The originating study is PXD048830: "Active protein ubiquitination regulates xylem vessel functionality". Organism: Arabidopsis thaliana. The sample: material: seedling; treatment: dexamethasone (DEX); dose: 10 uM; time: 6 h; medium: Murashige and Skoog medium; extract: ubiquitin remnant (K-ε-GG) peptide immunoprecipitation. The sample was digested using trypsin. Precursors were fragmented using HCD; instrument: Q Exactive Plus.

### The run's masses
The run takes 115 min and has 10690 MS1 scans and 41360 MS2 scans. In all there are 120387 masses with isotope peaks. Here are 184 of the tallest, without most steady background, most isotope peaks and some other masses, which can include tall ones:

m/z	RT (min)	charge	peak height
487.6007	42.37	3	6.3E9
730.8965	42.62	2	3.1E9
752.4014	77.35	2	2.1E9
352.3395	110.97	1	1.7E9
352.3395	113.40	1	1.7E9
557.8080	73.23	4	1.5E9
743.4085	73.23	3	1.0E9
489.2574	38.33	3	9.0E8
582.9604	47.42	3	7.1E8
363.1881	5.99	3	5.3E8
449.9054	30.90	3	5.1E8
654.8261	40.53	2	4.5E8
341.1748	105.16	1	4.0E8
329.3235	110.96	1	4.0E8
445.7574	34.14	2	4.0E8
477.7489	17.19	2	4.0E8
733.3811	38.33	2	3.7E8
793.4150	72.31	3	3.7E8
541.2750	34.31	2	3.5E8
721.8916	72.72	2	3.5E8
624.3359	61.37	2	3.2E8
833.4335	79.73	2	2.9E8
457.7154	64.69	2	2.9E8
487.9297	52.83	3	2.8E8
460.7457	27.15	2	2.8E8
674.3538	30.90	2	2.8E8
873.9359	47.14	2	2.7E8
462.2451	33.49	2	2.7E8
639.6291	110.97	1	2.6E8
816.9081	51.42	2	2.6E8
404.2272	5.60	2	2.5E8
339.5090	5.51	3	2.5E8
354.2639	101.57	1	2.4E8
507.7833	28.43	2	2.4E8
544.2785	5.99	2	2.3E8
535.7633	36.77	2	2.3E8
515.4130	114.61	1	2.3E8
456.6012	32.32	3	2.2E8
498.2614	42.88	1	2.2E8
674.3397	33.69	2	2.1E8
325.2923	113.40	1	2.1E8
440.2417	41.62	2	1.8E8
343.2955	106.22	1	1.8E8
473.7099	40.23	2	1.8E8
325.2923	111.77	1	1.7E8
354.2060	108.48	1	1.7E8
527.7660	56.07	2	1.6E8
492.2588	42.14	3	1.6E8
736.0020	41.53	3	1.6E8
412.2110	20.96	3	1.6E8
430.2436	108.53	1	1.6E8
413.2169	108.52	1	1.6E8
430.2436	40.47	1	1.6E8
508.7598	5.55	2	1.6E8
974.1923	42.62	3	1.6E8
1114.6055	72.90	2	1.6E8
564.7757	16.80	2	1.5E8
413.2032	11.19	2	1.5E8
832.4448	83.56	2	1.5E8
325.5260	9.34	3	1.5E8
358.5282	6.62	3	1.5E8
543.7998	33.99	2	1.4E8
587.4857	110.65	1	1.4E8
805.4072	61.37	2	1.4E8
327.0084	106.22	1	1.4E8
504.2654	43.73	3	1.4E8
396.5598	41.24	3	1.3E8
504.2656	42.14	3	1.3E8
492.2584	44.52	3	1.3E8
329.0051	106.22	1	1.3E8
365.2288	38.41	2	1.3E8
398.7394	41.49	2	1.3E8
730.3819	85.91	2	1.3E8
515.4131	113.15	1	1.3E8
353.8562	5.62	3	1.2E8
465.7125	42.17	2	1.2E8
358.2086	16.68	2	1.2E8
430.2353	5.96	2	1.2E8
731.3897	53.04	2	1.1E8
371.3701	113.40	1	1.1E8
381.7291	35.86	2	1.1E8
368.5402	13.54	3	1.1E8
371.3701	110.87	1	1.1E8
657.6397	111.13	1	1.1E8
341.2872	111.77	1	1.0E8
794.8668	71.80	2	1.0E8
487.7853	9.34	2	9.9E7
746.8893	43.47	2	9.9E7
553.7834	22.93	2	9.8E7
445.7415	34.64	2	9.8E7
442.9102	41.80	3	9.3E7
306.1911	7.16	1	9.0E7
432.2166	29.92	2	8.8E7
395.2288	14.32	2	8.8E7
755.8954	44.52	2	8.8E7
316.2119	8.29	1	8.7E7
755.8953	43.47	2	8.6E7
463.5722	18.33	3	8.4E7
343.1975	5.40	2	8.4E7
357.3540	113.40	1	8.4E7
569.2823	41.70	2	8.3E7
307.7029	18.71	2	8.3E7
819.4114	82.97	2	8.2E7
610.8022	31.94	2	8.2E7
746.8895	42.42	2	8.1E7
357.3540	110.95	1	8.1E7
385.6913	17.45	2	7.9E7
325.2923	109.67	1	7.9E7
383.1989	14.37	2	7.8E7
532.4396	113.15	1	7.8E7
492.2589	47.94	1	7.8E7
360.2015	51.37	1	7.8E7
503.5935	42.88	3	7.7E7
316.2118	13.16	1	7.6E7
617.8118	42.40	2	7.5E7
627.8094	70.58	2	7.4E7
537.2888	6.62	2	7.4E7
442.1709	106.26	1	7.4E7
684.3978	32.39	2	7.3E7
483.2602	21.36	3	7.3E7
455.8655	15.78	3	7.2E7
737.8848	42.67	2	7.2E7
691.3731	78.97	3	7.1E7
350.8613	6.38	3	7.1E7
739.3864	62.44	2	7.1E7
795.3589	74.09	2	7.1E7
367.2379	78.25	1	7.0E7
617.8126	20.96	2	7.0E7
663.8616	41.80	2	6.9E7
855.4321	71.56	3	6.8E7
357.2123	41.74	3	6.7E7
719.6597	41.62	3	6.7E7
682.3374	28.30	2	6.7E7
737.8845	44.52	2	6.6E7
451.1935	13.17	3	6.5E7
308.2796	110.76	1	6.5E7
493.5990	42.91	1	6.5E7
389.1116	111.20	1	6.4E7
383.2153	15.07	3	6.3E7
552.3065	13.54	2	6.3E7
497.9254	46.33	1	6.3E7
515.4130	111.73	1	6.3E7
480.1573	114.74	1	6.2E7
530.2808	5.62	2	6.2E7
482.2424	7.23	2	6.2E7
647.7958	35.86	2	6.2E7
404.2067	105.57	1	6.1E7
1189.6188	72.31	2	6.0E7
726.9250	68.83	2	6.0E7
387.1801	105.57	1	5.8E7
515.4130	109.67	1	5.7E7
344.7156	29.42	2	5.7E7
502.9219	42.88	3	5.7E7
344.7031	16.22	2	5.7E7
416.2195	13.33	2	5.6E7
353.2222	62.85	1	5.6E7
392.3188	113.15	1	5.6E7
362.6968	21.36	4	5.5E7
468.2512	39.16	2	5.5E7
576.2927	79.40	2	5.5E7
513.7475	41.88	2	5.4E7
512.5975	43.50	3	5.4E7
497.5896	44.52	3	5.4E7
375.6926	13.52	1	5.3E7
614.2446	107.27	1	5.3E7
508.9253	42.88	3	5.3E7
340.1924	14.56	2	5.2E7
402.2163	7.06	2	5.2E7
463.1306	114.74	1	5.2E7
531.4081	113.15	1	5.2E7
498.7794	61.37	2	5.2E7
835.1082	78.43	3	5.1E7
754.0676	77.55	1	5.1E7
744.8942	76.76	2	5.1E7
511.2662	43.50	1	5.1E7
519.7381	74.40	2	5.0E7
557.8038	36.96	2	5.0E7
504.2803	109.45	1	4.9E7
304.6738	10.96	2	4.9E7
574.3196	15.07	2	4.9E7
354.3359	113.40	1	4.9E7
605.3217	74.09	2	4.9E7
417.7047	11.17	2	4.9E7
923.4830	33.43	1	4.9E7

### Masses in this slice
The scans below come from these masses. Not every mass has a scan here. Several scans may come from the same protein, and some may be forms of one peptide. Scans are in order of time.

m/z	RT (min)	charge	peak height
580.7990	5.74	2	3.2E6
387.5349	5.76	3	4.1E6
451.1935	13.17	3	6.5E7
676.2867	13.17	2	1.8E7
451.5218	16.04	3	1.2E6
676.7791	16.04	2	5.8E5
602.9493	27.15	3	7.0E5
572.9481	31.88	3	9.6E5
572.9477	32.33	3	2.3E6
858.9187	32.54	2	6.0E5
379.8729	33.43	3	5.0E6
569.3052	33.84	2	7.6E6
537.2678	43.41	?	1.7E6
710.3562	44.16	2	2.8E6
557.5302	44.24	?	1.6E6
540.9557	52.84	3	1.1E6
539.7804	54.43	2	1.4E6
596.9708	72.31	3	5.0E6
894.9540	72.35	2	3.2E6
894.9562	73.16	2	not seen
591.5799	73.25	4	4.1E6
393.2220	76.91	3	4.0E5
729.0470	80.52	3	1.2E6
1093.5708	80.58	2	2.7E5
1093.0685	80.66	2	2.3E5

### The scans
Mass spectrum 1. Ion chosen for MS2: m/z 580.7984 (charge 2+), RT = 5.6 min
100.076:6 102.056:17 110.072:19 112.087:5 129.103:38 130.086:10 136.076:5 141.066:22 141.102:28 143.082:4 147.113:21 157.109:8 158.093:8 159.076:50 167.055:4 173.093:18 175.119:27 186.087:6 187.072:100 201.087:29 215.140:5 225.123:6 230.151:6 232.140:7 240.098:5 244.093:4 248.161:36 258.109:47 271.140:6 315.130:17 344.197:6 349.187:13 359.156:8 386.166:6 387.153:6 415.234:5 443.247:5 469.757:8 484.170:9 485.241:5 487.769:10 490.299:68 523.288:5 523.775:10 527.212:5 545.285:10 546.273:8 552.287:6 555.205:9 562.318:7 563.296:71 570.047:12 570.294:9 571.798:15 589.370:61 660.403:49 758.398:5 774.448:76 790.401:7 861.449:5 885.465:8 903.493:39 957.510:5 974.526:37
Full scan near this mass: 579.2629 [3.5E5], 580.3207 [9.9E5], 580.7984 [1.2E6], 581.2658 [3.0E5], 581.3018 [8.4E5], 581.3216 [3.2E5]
Potential peptides:
1. GEAENAVK[GG]TK 99%
Fragment matches: 147.113 y1; 248.161 y2; 490.299 y3; 589.370 y4; 660.403 y5; 774.448 y6; 903.493 y7; 974.526 y8; 487.769 y8(2+); 552.287 y9(2+); 187.072 b2; 258.109 b3; 387.153 b4; 129.103 y1-H2O; 130.086 y1-NH3; 230.151 y2-H2O; 443.247 y7-H2O(2+); 957.510 y8-NH3; 240.098 b3-H2O; 484.170 b5-NH3; 555.205 b6-NH3; 159.076 a2; 359.156 a4; 571.798 parent-H2O(2+); 158.093 int(NA-CO); 173.093 int(EA-CO); 186.087 int(NA); 201.087 int(EA); 244.093 int(EN); 315.130 int(AEN); 386.166 int(AENA); 102.056 immonium E

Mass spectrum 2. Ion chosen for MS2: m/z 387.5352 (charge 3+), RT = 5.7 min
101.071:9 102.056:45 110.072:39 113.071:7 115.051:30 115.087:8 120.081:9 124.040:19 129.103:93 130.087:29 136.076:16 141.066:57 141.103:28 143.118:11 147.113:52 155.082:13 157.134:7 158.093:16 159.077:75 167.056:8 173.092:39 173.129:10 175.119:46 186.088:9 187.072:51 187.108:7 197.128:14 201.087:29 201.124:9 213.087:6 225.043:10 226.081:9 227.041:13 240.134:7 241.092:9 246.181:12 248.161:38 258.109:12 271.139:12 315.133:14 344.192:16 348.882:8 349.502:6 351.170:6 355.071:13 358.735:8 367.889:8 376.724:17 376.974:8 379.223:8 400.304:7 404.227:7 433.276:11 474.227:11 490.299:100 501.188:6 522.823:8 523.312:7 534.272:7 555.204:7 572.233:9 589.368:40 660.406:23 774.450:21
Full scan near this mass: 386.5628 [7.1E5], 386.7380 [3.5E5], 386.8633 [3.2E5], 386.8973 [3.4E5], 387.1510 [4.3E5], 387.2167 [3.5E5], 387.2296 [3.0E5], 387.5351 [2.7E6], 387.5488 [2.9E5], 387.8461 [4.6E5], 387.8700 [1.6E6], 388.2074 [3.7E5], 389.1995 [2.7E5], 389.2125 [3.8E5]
Same neutral mass as scan 1, in a different charge state and at about the same time. Recurring here: scan 1's b2, b3, y1, y2, y3, y4, y5 and y6.
Potential peptides:
1. GEAENAVK[GG]TK 99%
Fragment matches: 147.113 y1; 248.161 y2; 490.299 y3; 589.368 y4; 660.406 y5; 774.450 y6; 187.072 b2; 258.109 b3; 572.233 b6; 129.103 y1-H2O; 130.087 y1-NH3; 555.204 b6-NH3; 159.077 a2; 315.133 int(AEN); 102.056 immonium E

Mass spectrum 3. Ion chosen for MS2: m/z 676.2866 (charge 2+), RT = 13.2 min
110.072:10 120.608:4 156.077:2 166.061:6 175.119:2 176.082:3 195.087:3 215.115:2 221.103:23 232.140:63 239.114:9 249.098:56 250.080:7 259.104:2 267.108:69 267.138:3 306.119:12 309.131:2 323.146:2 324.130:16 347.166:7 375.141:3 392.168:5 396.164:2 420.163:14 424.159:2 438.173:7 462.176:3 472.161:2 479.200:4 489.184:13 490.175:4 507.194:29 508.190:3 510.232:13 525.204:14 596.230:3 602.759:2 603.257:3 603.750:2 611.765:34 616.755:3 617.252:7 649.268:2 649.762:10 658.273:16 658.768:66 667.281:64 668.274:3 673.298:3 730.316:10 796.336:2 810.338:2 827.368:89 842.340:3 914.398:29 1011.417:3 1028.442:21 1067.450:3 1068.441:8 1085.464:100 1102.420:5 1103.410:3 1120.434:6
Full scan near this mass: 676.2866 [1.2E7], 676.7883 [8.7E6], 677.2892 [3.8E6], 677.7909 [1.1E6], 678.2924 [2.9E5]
Potential peptides:
1. EHGNSPGYYDGR 99%
Fragment matches: 175.119 y1; 232.140 y2; 347.166 y3; 510.232 y4; 673.298 y5; 730.316 y6; 827.368 y7; 914.398 y8; 1028.442 y9; 1085.464 y10; 611.765 y11(2+); 267.108 b2; 324.130 b3; 438.173 b4; 525.204 b5; 842.340 b8; 1120.434 b10; 215.115 y2-NH3; 810.338 y7-NH3; 1011.417 y9-NH3; 1067.450 y10-H2O; 1068.441 y10-NH3; 602.759 y11-H2O(2+); 603.257 y11-NH3(2+); 249.098 b2-H2O; 306.119 b3-H2O; 420.163 b4-H2O; 507.194 b5-H2O; 1102.420 b10-H2O; 1103.410 b10-NH3; 239.114 a2; 667.281 parent-H2O(2+); 195.087 int(HG); 259.104 int(GNS); 309.131 int(HGN); 396.164 int(HGNS); 596.230 int(PGYYD); 110.072 immonium H

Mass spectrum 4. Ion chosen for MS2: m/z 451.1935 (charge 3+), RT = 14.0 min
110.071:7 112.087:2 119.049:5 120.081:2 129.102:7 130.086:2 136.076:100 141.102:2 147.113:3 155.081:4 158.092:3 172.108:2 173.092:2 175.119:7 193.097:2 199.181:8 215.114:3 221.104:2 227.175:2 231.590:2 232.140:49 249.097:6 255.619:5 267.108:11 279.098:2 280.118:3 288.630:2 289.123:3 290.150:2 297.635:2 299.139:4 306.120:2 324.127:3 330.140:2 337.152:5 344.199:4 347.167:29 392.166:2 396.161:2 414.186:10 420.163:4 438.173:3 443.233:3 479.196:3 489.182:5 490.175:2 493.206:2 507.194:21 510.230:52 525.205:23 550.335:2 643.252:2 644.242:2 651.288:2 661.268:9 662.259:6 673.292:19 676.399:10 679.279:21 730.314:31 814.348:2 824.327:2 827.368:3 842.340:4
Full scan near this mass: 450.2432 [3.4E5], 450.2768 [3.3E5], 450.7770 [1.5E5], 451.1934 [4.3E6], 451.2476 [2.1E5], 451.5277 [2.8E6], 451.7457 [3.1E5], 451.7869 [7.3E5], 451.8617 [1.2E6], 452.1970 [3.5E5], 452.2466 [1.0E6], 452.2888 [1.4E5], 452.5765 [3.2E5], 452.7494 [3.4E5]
The same neutral mass as scan 3, in a different charge state. The peaks in common include that scan's b8, y1, y2, y3, y4, y5, y6 and y7.
Potential peptides:
1. EHGNSPGYYDGR 99%
Fragment matches: 175.119 y1; 232.140 y2; 347.167 y3; 510.230 y4; 255.619 y4(2+); 673.292 y5; 337.152 y5(2+); 730.314 y6; 827.368 y7; 414.186 y7(2+); 267.108 b2; 324.127 b3; 438.173 b4; 525.205 b5; 679.279 b7; 842.340 b8; 158.092 y1-NH3; 215.114 y2-NH3; 330.140 y3-NH3; 493.206 y4-NH3; 249.097 b2-H2O; 306.120 b3-H2O; 420.163 b4-H2O; 507.194 b5-H2O; 661.268 b7-H2O; 824.327 b8-H2O; 651.288 a7; 814.348 a8; 155.081 int(PG); 279.098 int(YD); 396.161 int(HGNS); 110.071 immonium H; 112.087 immonium R-NH3; 136.076 immonium Y

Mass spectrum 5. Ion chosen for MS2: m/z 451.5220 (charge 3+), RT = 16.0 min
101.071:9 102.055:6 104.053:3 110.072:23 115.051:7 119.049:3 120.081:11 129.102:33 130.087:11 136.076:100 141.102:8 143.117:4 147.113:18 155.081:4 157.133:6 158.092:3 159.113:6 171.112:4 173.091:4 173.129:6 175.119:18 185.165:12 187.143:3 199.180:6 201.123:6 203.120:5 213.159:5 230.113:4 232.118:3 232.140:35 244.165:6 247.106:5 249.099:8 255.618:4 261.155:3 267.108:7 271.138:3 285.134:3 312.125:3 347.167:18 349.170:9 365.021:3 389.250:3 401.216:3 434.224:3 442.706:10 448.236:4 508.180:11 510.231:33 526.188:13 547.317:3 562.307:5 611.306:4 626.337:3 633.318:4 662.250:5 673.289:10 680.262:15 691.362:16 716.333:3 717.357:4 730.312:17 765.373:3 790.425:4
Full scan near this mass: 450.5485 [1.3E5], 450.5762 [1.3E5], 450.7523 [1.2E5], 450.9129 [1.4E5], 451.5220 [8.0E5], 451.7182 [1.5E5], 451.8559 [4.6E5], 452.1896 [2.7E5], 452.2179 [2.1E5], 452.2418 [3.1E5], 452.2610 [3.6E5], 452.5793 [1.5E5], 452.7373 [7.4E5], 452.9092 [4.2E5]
Compared with scan 4, the neutral mass is about 0.99 Da heavier. Recurring here: scan 4's b2, y1, y2, y3, y4, y4(2+), y5 and y6. Moved by the same mass: scan 4's b5 to 526.188, b7 to 680.262.
Potential peptides:
1. EHGN[Deamidated]SPGYYDGR 95%
Fragment matches: 175.119 y1; 232.140 y2; 347.167 y3; 510.231 y4; 255.618 y4(2+); 673.289 y5; 730.312 y6; 267.108 b2; 526.188 b5; 312.125 b6(2+); 680.262 b7; 158.092 y1-NH3; 247.106 y4-NH3(2+); 249.099 b2-H2O; 508.180 b5-H2O; 662.250 b7-H2O; 102.055 a1; 155.081 int(PG); 110.072 immonium H; 136.076 immonium Y

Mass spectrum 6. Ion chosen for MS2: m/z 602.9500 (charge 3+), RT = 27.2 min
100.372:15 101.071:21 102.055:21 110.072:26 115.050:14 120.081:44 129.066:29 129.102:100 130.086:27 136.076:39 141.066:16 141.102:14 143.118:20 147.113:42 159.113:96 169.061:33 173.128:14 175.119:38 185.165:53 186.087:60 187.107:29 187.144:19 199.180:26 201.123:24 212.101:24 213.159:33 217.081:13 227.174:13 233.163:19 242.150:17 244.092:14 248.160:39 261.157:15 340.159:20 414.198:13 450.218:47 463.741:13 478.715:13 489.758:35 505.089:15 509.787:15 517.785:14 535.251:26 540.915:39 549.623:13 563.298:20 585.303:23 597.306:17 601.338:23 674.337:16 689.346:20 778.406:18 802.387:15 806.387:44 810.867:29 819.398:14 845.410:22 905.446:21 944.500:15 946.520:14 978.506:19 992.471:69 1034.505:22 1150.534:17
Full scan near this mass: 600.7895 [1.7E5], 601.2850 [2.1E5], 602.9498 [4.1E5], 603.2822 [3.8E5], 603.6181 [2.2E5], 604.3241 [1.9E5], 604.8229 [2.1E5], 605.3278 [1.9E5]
Potential peptides:
1. GQEDTK[GG]EVDQISDTK 99%
Fragment matches: 147.113 y1; 248.160 y2; 450.218 y4; 563.298 y5; 806.387 y7; 1034.505 y9; 689.346 y11(2+); 186.087 b2; 129.102 y1-H2O; 130.086 y1-NH3; 674.337 y6-NH3; 169.061 b2-NH3; 101.071 immonium Q; 102.055 immonium E

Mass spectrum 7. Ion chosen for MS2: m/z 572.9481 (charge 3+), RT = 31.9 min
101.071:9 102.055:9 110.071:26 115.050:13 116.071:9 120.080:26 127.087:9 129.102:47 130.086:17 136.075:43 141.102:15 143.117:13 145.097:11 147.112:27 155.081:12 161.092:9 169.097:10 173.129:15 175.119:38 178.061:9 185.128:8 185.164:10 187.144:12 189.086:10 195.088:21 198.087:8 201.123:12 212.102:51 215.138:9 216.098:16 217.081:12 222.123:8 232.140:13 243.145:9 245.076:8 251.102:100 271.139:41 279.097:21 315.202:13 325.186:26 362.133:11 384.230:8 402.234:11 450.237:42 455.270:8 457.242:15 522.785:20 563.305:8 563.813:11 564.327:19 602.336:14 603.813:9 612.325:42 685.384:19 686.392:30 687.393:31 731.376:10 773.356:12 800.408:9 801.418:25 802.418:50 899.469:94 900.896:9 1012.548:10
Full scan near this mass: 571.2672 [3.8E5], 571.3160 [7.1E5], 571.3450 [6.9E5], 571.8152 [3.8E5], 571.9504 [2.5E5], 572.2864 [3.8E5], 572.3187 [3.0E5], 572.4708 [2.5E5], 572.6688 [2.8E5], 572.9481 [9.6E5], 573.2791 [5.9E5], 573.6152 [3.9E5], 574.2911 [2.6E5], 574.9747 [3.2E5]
Potential peptides:
1. DYTNPNLPAEQK[GG]GR 99%
Fragment matches: 175.119 y1; 232.140 y2; 602.336 y4; 731.376 y5; 802.418 y6; 899.469 y7; 450.237 y7(2+); 1012.548 y8; 612.325 y10(2+); 279.097 b2; 603.813 y10-NH3(2+); 362.133 b3-H2O; 251.102 a2; 141.102 int(PA-CO); 169.097 int(PA); 198.087 int(TN-H2O); 212.102 int(NP); 216.098 int(TN); 325.186 int(PNL); 101.071 immonium Q; 102.055 immonium E; 136.075 immonium Y

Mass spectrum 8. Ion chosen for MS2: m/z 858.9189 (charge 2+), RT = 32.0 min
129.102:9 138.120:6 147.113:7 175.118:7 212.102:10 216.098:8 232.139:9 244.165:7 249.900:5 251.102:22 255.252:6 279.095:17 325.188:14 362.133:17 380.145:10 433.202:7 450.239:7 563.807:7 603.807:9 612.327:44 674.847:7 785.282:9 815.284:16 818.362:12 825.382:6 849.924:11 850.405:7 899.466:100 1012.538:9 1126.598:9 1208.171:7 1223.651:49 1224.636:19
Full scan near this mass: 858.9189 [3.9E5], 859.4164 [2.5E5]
The same neutral mass as scan 7, in a different charge state and at about the same time. Shared peaks include that scan's b2, y1, y2, y7, y7(2+), y8 and y10(2+).
Potential peptides:
1. DYTNPNLPAEQK[GG]GR 99%
Fragment matches: 175.118 y1; 232.139 y2; 899.466 y7; 450.239 y7(2+); 1012.538 y8; 1126.598 y9; 563.807 y9(2+); 1223.651 y10; 612.327 y10(2+); 279.095 b2; 380.145 b3; 818.362 b7; 603.807 y10-NH3(2+); 362.133 b3-H2O; 251.102 a2; 849.924 parent-H2O(2+); 850.405 parent-NH3(2+); 212.102 int(NP); 216.098 int(TN); 325.188 int(PNL)

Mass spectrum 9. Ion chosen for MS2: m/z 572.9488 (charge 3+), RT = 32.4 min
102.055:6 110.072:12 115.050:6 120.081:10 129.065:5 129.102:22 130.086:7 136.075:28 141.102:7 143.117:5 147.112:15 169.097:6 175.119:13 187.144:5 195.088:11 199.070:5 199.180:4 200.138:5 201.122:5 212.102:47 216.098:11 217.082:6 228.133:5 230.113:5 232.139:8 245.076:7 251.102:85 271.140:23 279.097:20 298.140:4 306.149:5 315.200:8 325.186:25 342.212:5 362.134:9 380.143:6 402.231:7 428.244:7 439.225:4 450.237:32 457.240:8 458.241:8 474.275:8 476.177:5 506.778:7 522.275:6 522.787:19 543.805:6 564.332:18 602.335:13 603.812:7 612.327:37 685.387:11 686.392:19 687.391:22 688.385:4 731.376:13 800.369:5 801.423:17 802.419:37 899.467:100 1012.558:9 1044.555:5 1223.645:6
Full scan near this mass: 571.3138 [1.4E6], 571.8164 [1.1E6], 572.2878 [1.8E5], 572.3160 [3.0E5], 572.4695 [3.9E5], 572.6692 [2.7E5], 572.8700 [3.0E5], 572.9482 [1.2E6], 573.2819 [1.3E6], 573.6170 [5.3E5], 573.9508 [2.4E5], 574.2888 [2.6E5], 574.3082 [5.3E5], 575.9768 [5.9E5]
Same neutral mass as scan 8, at another charge and at about the same time. The peaks in common include scan 8's b3, y1, y2, y7, y7(2+), y8, y10 and y10(2+).
Potential peptides:
1. DYTNPNLPAEQK[GG]GR 99%
Fragment matches: 175.119 y1; 232.139 y2; 474.275 y3; 602.335 y4; 731.376 y5; 802.419 y6; 899.467 y7; 450.237 y7(2+); 1012.558 y8; 506.778 y8(2+); 1223.645 y10; 612.327 y10(2+); 279.097 b2; 380.143 b3; 603.812 y10-NH3(2+); 362.134 b3-H2O; 476.177 b4-H2O; 251.102 a2; 141.102 int(PA-CO); 169.097 int(PA); 200.138 int(NL-CO); 212.102 int(NP); 216.098 int(TN); 228.133 int(NL); 298.140 int(PAE); 325.186 int(PNL); 439.225 int(NPNL); 102.055 immonium E; 136.075 immonium Y

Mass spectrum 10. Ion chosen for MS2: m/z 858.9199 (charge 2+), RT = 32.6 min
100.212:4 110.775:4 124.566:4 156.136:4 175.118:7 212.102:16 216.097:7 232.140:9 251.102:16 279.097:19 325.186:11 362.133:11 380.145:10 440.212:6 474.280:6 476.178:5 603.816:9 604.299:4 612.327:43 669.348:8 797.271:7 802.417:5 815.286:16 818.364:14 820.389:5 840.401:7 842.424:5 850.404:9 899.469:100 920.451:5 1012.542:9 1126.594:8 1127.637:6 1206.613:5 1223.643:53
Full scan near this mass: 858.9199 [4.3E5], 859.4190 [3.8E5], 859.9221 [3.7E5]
Same neutral mass as scan 9, at another charge and at about the same time. Recurring here: that scan's y1, y2, y3, y6, y7, y8, y10 and y10(2+).
Potential peptides:
1. DYTNPNLPAEQK[GG]GR 99%
Fragment matches: 175.118 y1; 232.140 y2; 474.280 y3; 802.417 y6; 899.469 y7; 1012.542 y8; 1126.594 y9; 1223.643 y10; 612.327 y10(2+); 669.348 y11(2+); 279.097 b2; 380.145 b3; 818.364 b7; 1206.613 y10-NH3; 603.816 y10-NH3(2+); 362.133 b3-H2O; 476.178 b4-H2O; 251.102 a2; 850.404 parent-NH3(2+); 212.102 int(NP); 216.097 int(TN); 325.186 int(PNL)

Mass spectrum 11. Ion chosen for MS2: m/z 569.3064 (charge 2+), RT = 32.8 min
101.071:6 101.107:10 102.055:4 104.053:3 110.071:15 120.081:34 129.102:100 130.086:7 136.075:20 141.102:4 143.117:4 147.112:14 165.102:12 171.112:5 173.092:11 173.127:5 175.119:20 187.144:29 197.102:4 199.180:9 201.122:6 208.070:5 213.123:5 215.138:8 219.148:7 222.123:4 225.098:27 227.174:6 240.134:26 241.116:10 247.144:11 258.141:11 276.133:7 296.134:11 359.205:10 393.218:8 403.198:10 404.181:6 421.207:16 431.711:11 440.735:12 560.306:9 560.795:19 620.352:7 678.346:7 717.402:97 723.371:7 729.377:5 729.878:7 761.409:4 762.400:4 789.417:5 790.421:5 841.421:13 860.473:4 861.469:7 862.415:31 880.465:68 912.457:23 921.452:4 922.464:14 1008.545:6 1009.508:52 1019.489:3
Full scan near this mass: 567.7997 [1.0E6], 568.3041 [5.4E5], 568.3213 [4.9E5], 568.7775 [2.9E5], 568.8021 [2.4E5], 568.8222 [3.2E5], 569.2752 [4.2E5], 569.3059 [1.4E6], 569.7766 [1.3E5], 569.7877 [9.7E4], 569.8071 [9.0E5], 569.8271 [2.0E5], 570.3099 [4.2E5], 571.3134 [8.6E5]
Potential peptides:
1. KEYPNAFIR 99%
Fragment matches: 175.119 y1; 620.352 y5; 717.402 y6; 359.205 y6(2+); 880.465 y7; 440.735 y7(2+); 1009.508 y8; 258.141 b2; 421.207 b3; 240.134 b2-H2O; 241.116 b2-NH3; 403.198 b3-H2O; 404.181 b3-NH3; 101.107 a1; 560.795 parent-NH3(2+); 102.055 immonium E; 120.081 immonium F; 136.075 immonium Y

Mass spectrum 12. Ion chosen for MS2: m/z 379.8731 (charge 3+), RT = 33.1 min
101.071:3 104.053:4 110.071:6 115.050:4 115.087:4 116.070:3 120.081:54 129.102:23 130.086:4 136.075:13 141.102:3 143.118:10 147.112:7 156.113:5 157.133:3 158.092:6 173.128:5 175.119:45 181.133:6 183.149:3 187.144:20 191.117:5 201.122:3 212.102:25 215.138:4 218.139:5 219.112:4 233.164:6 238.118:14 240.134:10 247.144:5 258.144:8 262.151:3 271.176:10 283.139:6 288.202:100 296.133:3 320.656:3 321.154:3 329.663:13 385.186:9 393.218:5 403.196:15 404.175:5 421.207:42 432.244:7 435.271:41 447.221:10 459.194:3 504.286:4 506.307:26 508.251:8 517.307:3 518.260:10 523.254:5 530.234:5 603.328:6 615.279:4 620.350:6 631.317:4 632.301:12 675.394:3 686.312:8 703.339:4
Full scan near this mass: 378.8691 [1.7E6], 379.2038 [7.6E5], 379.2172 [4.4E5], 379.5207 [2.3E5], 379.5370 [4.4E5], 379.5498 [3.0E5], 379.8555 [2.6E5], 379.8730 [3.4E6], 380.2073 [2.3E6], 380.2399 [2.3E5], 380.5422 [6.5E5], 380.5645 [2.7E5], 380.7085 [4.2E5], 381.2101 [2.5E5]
The same neutral mass as scan 11, at another charge and at about the same time. Recurring here: scan 11's b2, b3, y1 and y5.
Potential peptides:
1. KEYPNAFIR 99%
Fragment matches: 175.119 y1; 288.202 y2; 435.271 y3; 218.139 y3(2+); 506.307 y4; 620.350 y5; 258.144 b2; 421.207 b3; 518.260 b4; 632.301 b5; 703.339 b6; 158.092 y1-NH3; 271.176 y2-NH3; 603.328 y5-NH3; 240.134 b2-H2O; 403.196 b3-H2O; 615.279 b5-NH3; 686.312 b6-NH3; 191.117 int(AF-CO); 212.102 int(PN); 219.112 int(AF); 283.139 int(PNA); 120.081 immonium F; 136.075 immonium Y

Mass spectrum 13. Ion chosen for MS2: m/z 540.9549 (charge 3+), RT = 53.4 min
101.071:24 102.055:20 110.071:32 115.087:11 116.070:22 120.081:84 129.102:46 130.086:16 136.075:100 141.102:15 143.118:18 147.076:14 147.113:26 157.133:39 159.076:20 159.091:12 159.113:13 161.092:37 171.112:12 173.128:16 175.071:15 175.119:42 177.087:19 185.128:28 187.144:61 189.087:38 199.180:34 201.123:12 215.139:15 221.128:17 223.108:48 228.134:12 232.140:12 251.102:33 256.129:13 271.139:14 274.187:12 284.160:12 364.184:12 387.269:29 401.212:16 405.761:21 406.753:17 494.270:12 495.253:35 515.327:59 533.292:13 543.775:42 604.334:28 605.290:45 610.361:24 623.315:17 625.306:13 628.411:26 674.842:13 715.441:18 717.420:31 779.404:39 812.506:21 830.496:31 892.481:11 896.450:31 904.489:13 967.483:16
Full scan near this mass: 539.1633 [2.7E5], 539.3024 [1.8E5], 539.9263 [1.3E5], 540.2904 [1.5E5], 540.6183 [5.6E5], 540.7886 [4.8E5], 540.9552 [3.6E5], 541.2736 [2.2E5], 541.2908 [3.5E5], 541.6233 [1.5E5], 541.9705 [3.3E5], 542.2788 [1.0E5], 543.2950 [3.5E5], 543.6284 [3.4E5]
Potential peptides:
1. TSFK[GG]DDPSLQIVR as its M+1 isotope 99%
Fragment matches: 175.119 y1; 274.187 y2; 387.269 y3; 515.327 y4; 628.411 y5; 715.441 y6; 812.506 y7; 406.753 y7(2+); 189.087 b2; 161.092 a2; 101.071 immonium Q; 120.081 immonium F

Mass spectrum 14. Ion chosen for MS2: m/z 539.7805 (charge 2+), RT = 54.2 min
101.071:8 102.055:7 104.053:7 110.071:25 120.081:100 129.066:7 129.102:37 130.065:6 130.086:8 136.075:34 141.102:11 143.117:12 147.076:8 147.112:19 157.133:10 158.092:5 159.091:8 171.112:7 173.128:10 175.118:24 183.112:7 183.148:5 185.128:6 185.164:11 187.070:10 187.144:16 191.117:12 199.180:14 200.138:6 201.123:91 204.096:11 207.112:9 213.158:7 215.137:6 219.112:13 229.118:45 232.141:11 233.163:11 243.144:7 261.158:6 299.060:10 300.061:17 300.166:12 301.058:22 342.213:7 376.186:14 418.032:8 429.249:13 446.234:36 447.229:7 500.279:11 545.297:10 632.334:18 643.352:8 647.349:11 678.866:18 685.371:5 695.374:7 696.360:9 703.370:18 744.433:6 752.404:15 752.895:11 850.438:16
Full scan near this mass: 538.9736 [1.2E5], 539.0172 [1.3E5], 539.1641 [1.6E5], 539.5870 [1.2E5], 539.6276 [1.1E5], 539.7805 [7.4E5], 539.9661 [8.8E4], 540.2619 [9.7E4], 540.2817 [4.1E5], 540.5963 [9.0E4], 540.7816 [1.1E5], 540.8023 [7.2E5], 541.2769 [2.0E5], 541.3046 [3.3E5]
Potential peptides:
1. DLFASVK[GG]GQ 99%
Fragment matches: 147.076 y1; 204.096 y2; 446.234 y3; 545.297 y4; 632.334 y5; 703.370 y6; 850.438 y7; 229.118 b2; 376.186 b3; 129.066 y1-H2O; 187.070 y2-NH3; 201.123 a2; 191.117 int(FA-CO); 219.112 int(FA); 233.163 int(LF-CO); 261.158 int(LF); 300.166 int(K[GG]G); 342.213 int(VK[GG]); 500.279 int(ASVK[GG]); 101.071 immonium Q; 120.081 immonium F

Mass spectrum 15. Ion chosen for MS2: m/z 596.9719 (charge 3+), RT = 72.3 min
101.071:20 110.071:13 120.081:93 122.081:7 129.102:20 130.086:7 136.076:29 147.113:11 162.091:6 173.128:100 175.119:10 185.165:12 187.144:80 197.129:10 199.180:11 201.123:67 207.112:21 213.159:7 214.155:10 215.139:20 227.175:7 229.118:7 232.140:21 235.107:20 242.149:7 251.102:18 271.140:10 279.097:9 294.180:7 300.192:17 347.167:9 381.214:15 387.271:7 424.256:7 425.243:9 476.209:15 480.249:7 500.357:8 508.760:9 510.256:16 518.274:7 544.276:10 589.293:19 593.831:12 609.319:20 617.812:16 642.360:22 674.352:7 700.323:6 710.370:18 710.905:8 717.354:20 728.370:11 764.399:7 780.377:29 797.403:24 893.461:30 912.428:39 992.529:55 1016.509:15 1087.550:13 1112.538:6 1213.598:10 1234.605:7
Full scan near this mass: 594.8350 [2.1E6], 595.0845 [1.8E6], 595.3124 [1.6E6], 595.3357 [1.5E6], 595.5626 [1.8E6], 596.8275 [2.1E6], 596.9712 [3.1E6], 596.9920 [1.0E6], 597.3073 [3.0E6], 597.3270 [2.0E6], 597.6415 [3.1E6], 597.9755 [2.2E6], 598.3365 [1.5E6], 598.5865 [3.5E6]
Potential peptides:
1. FSVK[GG]TSLDSTVESFK 99%
Fragment matches: 147.113 y1; 294.180 y2; 381.214 y3; 510.256 y4; 609.319 y5; 710.370 y6; 797.403 y7; 912.428 y8; 1112.538 y10; 1213.598 y11; 728.370 y12(2+); 235.107 b2; 764.399 b6; 129.102 y1-H2O; 130.086 y1-NH3; 780.377 y7-NH3; 207.112 a2; 120.081 immonium F

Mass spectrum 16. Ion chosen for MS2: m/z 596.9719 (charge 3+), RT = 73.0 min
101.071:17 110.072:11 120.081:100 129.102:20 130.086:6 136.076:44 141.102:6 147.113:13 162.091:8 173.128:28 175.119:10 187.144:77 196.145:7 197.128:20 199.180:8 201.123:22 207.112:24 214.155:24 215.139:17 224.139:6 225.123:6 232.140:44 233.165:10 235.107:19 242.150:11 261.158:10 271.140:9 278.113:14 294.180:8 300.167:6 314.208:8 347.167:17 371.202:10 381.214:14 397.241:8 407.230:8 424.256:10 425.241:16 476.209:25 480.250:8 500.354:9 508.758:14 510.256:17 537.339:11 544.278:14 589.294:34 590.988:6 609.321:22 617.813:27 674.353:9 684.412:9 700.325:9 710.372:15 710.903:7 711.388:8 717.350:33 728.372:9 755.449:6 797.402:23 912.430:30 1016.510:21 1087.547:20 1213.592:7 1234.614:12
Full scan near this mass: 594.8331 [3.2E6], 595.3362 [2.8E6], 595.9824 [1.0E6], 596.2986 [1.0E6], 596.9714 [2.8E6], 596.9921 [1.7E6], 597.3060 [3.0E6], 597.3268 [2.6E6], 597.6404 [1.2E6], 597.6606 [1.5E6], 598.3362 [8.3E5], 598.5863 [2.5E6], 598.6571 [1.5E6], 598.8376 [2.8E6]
The same precursor as scan 15. Shared peaks include that scan's y3, y4, y5, y6, y7, y8, y11 and y12(2+).
Potential peptides:
1. FSVK[GG]TSLDSTVESFK 99%
Fragment matches: 147.113 y1; 294.180 y2; 381.214 y3; 510.256 y4; 609.321 y5; 710.372 y6; 797.402 y7; 912.430 y8; 1213.592 y11; 728.372 y12(2+); 235.107 b2; 129.102 y1-H2O; 130.086 y1-NH3; 207.112 a2; 120.081 immonium F

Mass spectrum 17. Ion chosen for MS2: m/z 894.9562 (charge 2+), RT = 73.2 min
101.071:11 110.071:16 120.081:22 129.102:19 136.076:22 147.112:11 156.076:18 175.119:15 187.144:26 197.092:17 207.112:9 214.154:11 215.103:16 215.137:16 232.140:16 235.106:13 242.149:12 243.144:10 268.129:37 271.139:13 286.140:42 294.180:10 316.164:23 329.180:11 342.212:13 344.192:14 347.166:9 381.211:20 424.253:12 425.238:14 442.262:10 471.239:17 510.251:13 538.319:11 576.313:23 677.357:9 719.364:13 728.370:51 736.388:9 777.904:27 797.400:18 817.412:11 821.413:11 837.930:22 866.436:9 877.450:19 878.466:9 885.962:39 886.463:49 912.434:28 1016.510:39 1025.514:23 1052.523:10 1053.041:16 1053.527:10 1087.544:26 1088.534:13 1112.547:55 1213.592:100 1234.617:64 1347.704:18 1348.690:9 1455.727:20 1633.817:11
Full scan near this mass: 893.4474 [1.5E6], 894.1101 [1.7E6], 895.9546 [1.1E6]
Same neutral mass as scan 15, at another charge. Recurring here: scan 15's y2, y3, y4, y7, y8, y10, y11 and y12(2+).
Potential peptides:
1. FSVK[GG]TSLDSTVESFK 99%
Fragment matches: 147.112 y1; 294.180 y2; 381.211 y3; 510.251 y4; 797.400 y7; 912.434 y8; 1025.514 y9; 1112.547 y10; 1213.592 y11; 1455.727 y12; 728.370 y12(2+); 777.904 y13(2+); 821.413 y14(2+); 235.106 b2; 576.313 b4; 677.357 b5; 129.102 y1-H2O; 719.364 y12-H2O(2+); 316.164 b3-H2O; 207.112 a2; 342.212 int(VK[GG]); 344.192 int(K[GG]T); 120.081 immonium F

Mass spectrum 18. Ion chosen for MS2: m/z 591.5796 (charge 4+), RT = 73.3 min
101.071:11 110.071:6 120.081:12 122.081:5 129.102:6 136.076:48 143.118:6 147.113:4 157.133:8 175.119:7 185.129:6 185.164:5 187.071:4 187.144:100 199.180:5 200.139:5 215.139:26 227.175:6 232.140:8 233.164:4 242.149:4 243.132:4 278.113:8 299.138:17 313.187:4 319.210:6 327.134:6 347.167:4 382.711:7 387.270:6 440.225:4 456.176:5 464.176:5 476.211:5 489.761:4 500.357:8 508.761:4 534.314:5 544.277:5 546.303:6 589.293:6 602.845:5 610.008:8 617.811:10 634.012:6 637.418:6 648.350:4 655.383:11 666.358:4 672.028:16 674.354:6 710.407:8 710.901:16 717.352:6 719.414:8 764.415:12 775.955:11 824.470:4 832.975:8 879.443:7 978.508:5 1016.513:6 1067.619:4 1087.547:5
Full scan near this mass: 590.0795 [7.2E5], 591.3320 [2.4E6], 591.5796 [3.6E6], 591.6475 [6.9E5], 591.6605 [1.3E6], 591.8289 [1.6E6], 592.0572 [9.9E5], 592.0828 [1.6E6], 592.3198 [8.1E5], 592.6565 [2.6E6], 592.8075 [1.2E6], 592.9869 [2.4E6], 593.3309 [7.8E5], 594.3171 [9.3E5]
Potential peptides: none found

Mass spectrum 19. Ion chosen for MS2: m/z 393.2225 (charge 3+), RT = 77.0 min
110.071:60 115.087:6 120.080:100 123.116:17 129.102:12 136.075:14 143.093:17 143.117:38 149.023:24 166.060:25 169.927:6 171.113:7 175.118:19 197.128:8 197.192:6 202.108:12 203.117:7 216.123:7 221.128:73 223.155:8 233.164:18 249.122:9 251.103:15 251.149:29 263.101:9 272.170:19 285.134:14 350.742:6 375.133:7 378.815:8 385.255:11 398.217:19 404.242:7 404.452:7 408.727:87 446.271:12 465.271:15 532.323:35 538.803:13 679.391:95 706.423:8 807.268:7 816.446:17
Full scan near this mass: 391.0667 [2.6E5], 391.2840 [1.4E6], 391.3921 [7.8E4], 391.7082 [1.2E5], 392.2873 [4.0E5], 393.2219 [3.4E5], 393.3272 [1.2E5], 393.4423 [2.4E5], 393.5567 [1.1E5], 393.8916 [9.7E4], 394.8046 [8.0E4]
Potential peptides:
1. TFIHFFLPR 99%
Fragment matches: 175.118 y1; 272.170 y2; 385.255 y3; 532.323 y4; 679.391 y5; 816.446 y6; 408.727 y6(2+); 465.271 y7(2+); 538.803 y8(2+); 249.122 b2; 221.128 a2; 223.155 int(IH-CO); 251.149 int(IH); 285.134 int(HF); 398.217 int(FIH); 110.071 immonium H; 120.080 immonium F

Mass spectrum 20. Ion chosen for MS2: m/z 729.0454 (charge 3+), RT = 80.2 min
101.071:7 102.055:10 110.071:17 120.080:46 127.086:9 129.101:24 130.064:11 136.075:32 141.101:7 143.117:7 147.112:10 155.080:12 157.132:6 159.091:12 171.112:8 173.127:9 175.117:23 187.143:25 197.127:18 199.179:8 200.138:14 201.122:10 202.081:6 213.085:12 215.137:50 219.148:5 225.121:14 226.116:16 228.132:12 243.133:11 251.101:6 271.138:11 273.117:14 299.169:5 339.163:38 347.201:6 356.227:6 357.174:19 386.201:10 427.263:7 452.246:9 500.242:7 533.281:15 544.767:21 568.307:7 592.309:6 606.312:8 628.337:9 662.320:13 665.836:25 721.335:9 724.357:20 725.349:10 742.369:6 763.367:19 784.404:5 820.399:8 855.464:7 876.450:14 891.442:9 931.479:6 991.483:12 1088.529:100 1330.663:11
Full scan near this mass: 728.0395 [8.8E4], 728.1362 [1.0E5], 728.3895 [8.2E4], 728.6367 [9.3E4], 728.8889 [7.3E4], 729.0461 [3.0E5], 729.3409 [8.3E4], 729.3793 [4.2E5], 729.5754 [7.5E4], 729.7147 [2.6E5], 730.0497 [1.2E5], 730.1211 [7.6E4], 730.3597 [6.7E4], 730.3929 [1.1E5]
Potential peptides:
1. ELNLSNAIK[GG]PDLTEWTAR 99%
Fragment matches: 175.117 y1; 347.201 y3; 533.281 y4; 662.320 y5; 763.367 y6; 876.450 y7; 991.483 y8; 1088.529 y9; 544.767 y9(2+); 1330.663 y10; 665.836 y10(2+); 243.133 b2; 357.174 b3; 742.369 b7; 225.121 b2-H2O; 339.163 b3-H2O; 452.246 b4-H2O; 724.357 b7-H2O; 102.055 a1; 215.137 a2; 173.127 int(LS-CO); 200.138 int(LN-CO); 201.122 int(LS); 202.081 int(SN); 213.085 int(PD); 228.132 int(LN); 273.117 int(SNA); 299.169 int(NAI); 356.227 int(IK[GG]); 386.201 int(LSNA); 427.263 int(AIK[GG]); 568.307 int(IK[GG]PD); 159.091 immonium W

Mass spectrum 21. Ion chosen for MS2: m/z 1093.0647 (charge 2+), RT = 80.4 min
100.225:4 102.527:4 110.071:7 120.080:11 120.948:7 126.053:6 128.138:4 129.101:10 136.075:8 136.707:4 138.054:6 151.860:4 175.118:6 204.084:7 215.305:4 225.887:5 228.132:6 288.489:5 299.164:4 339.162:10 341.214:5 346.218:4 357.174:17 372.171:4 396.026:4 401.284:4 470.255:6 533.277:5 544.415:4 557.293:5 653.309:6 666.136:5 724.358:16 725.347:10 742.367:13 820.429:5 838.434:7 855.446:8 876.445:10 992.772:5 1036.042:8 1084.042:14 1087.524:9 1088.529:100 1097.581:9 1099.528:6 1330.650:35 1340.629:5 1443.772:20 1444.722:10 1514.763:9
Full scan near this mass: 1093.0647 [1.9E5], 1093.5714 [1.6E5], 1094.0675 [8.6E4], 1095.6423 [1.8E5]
Same neutral mass as scan 20, in a different charge state and at about the same time. The peaks in common include that scan's b3, b7, y1, y4, y7, y9 and y10.
Potential peptides:
1. ELNLSNAIK[GG]PDLTEWTAR 99%
Fragment matches: 175.118 y1; 533.277 y4; 876.445 y7; 1088.529 y9; 1330.650 y10; 1443.772 y11; 1514.763 y12; 357.174 b3; 470.255 b4; 557.293 b5; 742.367 b7; 855.446 b8; 1097.581 b9; 339.162 b3-H2O; 653.309 b6-H2O; 724.358 b7-H2O; 725.347 b7-NH3; 838.434 b8-NH3; 1084.042 parent-H2O(2+); 228.132 int(LN); 341.214 int(LNL)

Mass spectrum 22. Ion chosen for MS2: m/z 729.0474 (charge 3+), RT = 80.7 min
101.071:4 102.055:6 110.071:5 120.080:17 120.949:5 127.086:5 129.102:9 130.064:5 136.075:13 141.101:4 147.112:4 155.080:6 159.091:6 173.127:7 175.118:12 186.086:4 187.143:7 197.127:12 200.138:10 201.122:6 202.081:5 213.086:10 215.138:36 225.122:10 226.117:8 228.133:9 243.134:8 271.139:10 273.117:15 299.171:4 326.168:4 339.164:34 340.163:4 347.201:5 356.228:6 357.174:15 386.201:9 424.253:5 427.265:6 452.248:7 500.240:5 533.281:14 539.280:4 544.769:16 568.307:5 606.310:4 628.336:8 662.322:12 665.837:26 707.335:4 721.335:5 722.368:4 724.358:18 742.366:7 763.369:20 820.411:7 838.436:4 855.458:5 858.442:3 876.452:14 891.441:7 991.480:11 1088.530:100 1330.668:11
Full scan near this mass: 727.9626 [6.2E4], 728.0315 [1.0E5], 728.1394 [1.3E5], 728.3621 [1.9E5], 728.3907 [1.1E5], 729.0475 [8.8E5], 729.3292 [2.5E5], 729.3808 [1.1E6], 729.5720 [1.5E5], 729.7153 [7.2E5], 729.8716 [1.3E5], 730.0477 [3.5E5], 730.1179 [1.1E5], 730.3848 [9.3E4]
The same neutral mass as scan 21, in a different charge state and at about the same time. Recurring here: that scan's b3, b7, b8, y1, y4, y7, y9 and y10.
Potential peptides:
1. ELNLSNAIK[GG]PDLTEWTAR 99%
Fragment matches: 175.118 y1; 347.201 y3; 533.281 y4; 662.322 y5; 763.369 y6; 876.452 y7; 991.480 y8; 1088.530 y9; 544.769 y9(2+); 1330.668 y10; 665.837 y10(2+); 858.442 y14(2+); 243.134 b2; 357.174 b3; 742.366 b7; 855.458 b8; 225.122 b2-H2O; 339.164 b3-H2O; 452.248 b4-H2O; 539.280 b5-H2O; 724.358 b7-H2O; 102.055 a1; 215.138 a2; 173.127 int(LS-CO); 186.086 int(NA); 200.138 int(LN-CO); 201.122 int(LS); 202.081 int(SN); 213.086 int(PD); 228.133 int(LN); 273.117 int(SNA); 299.171 int(NAI); 326.168 int(PDL); 356.228 int(IK[GG]); 386.201 int(LSNA); 427.265 int(AIK[GG]); 568.307 int(IK[GG]PD); 159.091 immonium W

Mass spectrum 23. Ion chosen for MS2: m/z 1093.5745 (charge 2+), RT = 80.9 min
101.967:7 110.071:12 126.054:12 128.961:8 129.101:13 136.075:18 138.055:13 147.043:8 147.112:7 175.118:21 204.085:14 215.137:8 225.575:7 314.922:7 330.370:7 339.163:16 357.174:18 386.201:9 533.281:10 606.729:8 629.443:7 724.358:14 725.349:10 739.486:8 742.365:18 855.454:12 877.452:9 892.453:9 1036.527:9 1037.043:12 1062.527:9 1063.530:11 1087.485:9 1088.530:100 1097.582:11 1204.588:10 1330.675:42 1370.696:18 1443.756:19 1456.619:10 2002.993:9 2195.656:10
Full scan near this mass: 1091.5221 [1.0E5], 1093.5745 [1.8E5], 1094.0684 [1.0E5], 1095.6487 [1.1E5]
Potential peptides:
1. ELNLSNAIK[GG]PDLTEWTAR as its M+1 isotope 90%
Fragment matches: 175.118 y1; 533.281 y4; 1088.530 y9; 1330.675 y10; 1443.756 y11; 357.174 b3; 742.365 b7; 855.454 b8; 1097.582 b9; 339.163 b3-H2O; 724.358 b7-H2O; 725.349 b7-NH3; 215.137 a2; 386.201 int(LSNA)

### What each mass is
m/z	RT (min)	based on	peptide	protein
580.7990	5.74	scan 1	GEAENAVK[GG]TK	At2g34460
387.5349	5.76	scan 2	GEAENAVK[GG]TK	At2g34460
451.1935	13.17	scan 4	EHGNSPGYYDGR	RBCS-1A
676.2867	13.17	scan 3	EHGNSPGYYDGR	RBCS-1A
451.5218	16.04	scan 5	EHGN[Deamidated]SPGYYDGR	RBCS-1A
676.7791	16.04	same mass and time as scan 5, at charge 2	EHGN[Deamidated]SPGYYDGR	RBCS-1A
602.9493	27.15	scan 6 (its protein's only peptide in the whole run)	GQEDTK[GG]EVDQISDTK	T21E18.2 (rests on one peptide)
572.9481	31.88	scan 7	DYTNPNLPAEQK[GG]GR	At1g43190
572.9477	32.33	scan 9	DYTNPNLPAEQK[GG]GR	At1g43190
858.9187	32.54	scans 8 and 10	DYTNPNLPAEQK[GG]GR	At1g43190
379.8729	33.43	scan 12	KEYPNAFIR	RBCS-1A
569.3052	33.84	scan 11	KEYPNAFIR	RBCS-1A
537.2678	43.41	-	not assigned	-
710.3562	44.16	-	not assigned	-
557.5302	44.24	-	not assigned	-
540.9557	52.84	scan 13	TSFK[GG]DDPSLQIVR as its M+1 isotope	At2g34460
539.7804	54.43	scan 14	DLFASVK[GG]GQ	At2g34460
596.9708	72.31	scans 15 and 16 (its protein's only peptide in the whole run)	FSVK[GG]TSLDSTVESFK	DSK2B (rests on one peptide)
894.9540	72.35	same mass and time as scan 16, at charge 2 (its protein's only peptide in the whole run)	FSVK[GG]TSLDSTVESFK	DSK2B (rests on one peptide)
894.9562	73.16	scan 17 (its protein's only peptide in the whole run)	FSVK[GG]TSLDSTVESFK	DSK2B (rests on one peptide)
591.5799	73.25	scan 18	not assigned	-
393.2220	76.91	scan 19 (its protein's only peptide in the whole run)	TFIHFFLPR	RPS3 (rests on one peptide)
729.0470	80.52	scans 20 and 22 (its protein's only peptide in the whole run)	ELNLSNAIK[GG]PDLTEWTAR	CTP synthase (A0A5S9XBQ0) (rests on one peptide)
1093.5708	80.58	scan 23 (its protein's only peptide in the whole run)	ELNLSNAIK[GG]PDLTEWTAR as its M+1 isotope	CTP synthase (A0A5S9XBQ0) (rests on one peptide)
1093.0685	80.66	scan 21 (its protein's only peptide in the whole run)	ELNLSNAIK[GG]PDLTEWTAR	CTP synthase (A0A5S9XBQ0) (rests on one peptide)

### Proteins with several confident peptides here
- Scans 1, 2, 13 and 14: 3 peptides of Uncharacterized protein At2g34460, chloroplastic (At2g34460, Q8H124). These scans cover residues 38-47, 85-97 and 272-280 of its 280 residues.
- Scans 3, 4, 5, 11 and 12: 2 peptides of Ribulose bisphosphate carboxylase small subunit 1A, chloroplastic (RBCS-1A, P10795). These scans cover residues 109-120 and 147-155 of its 180 residues.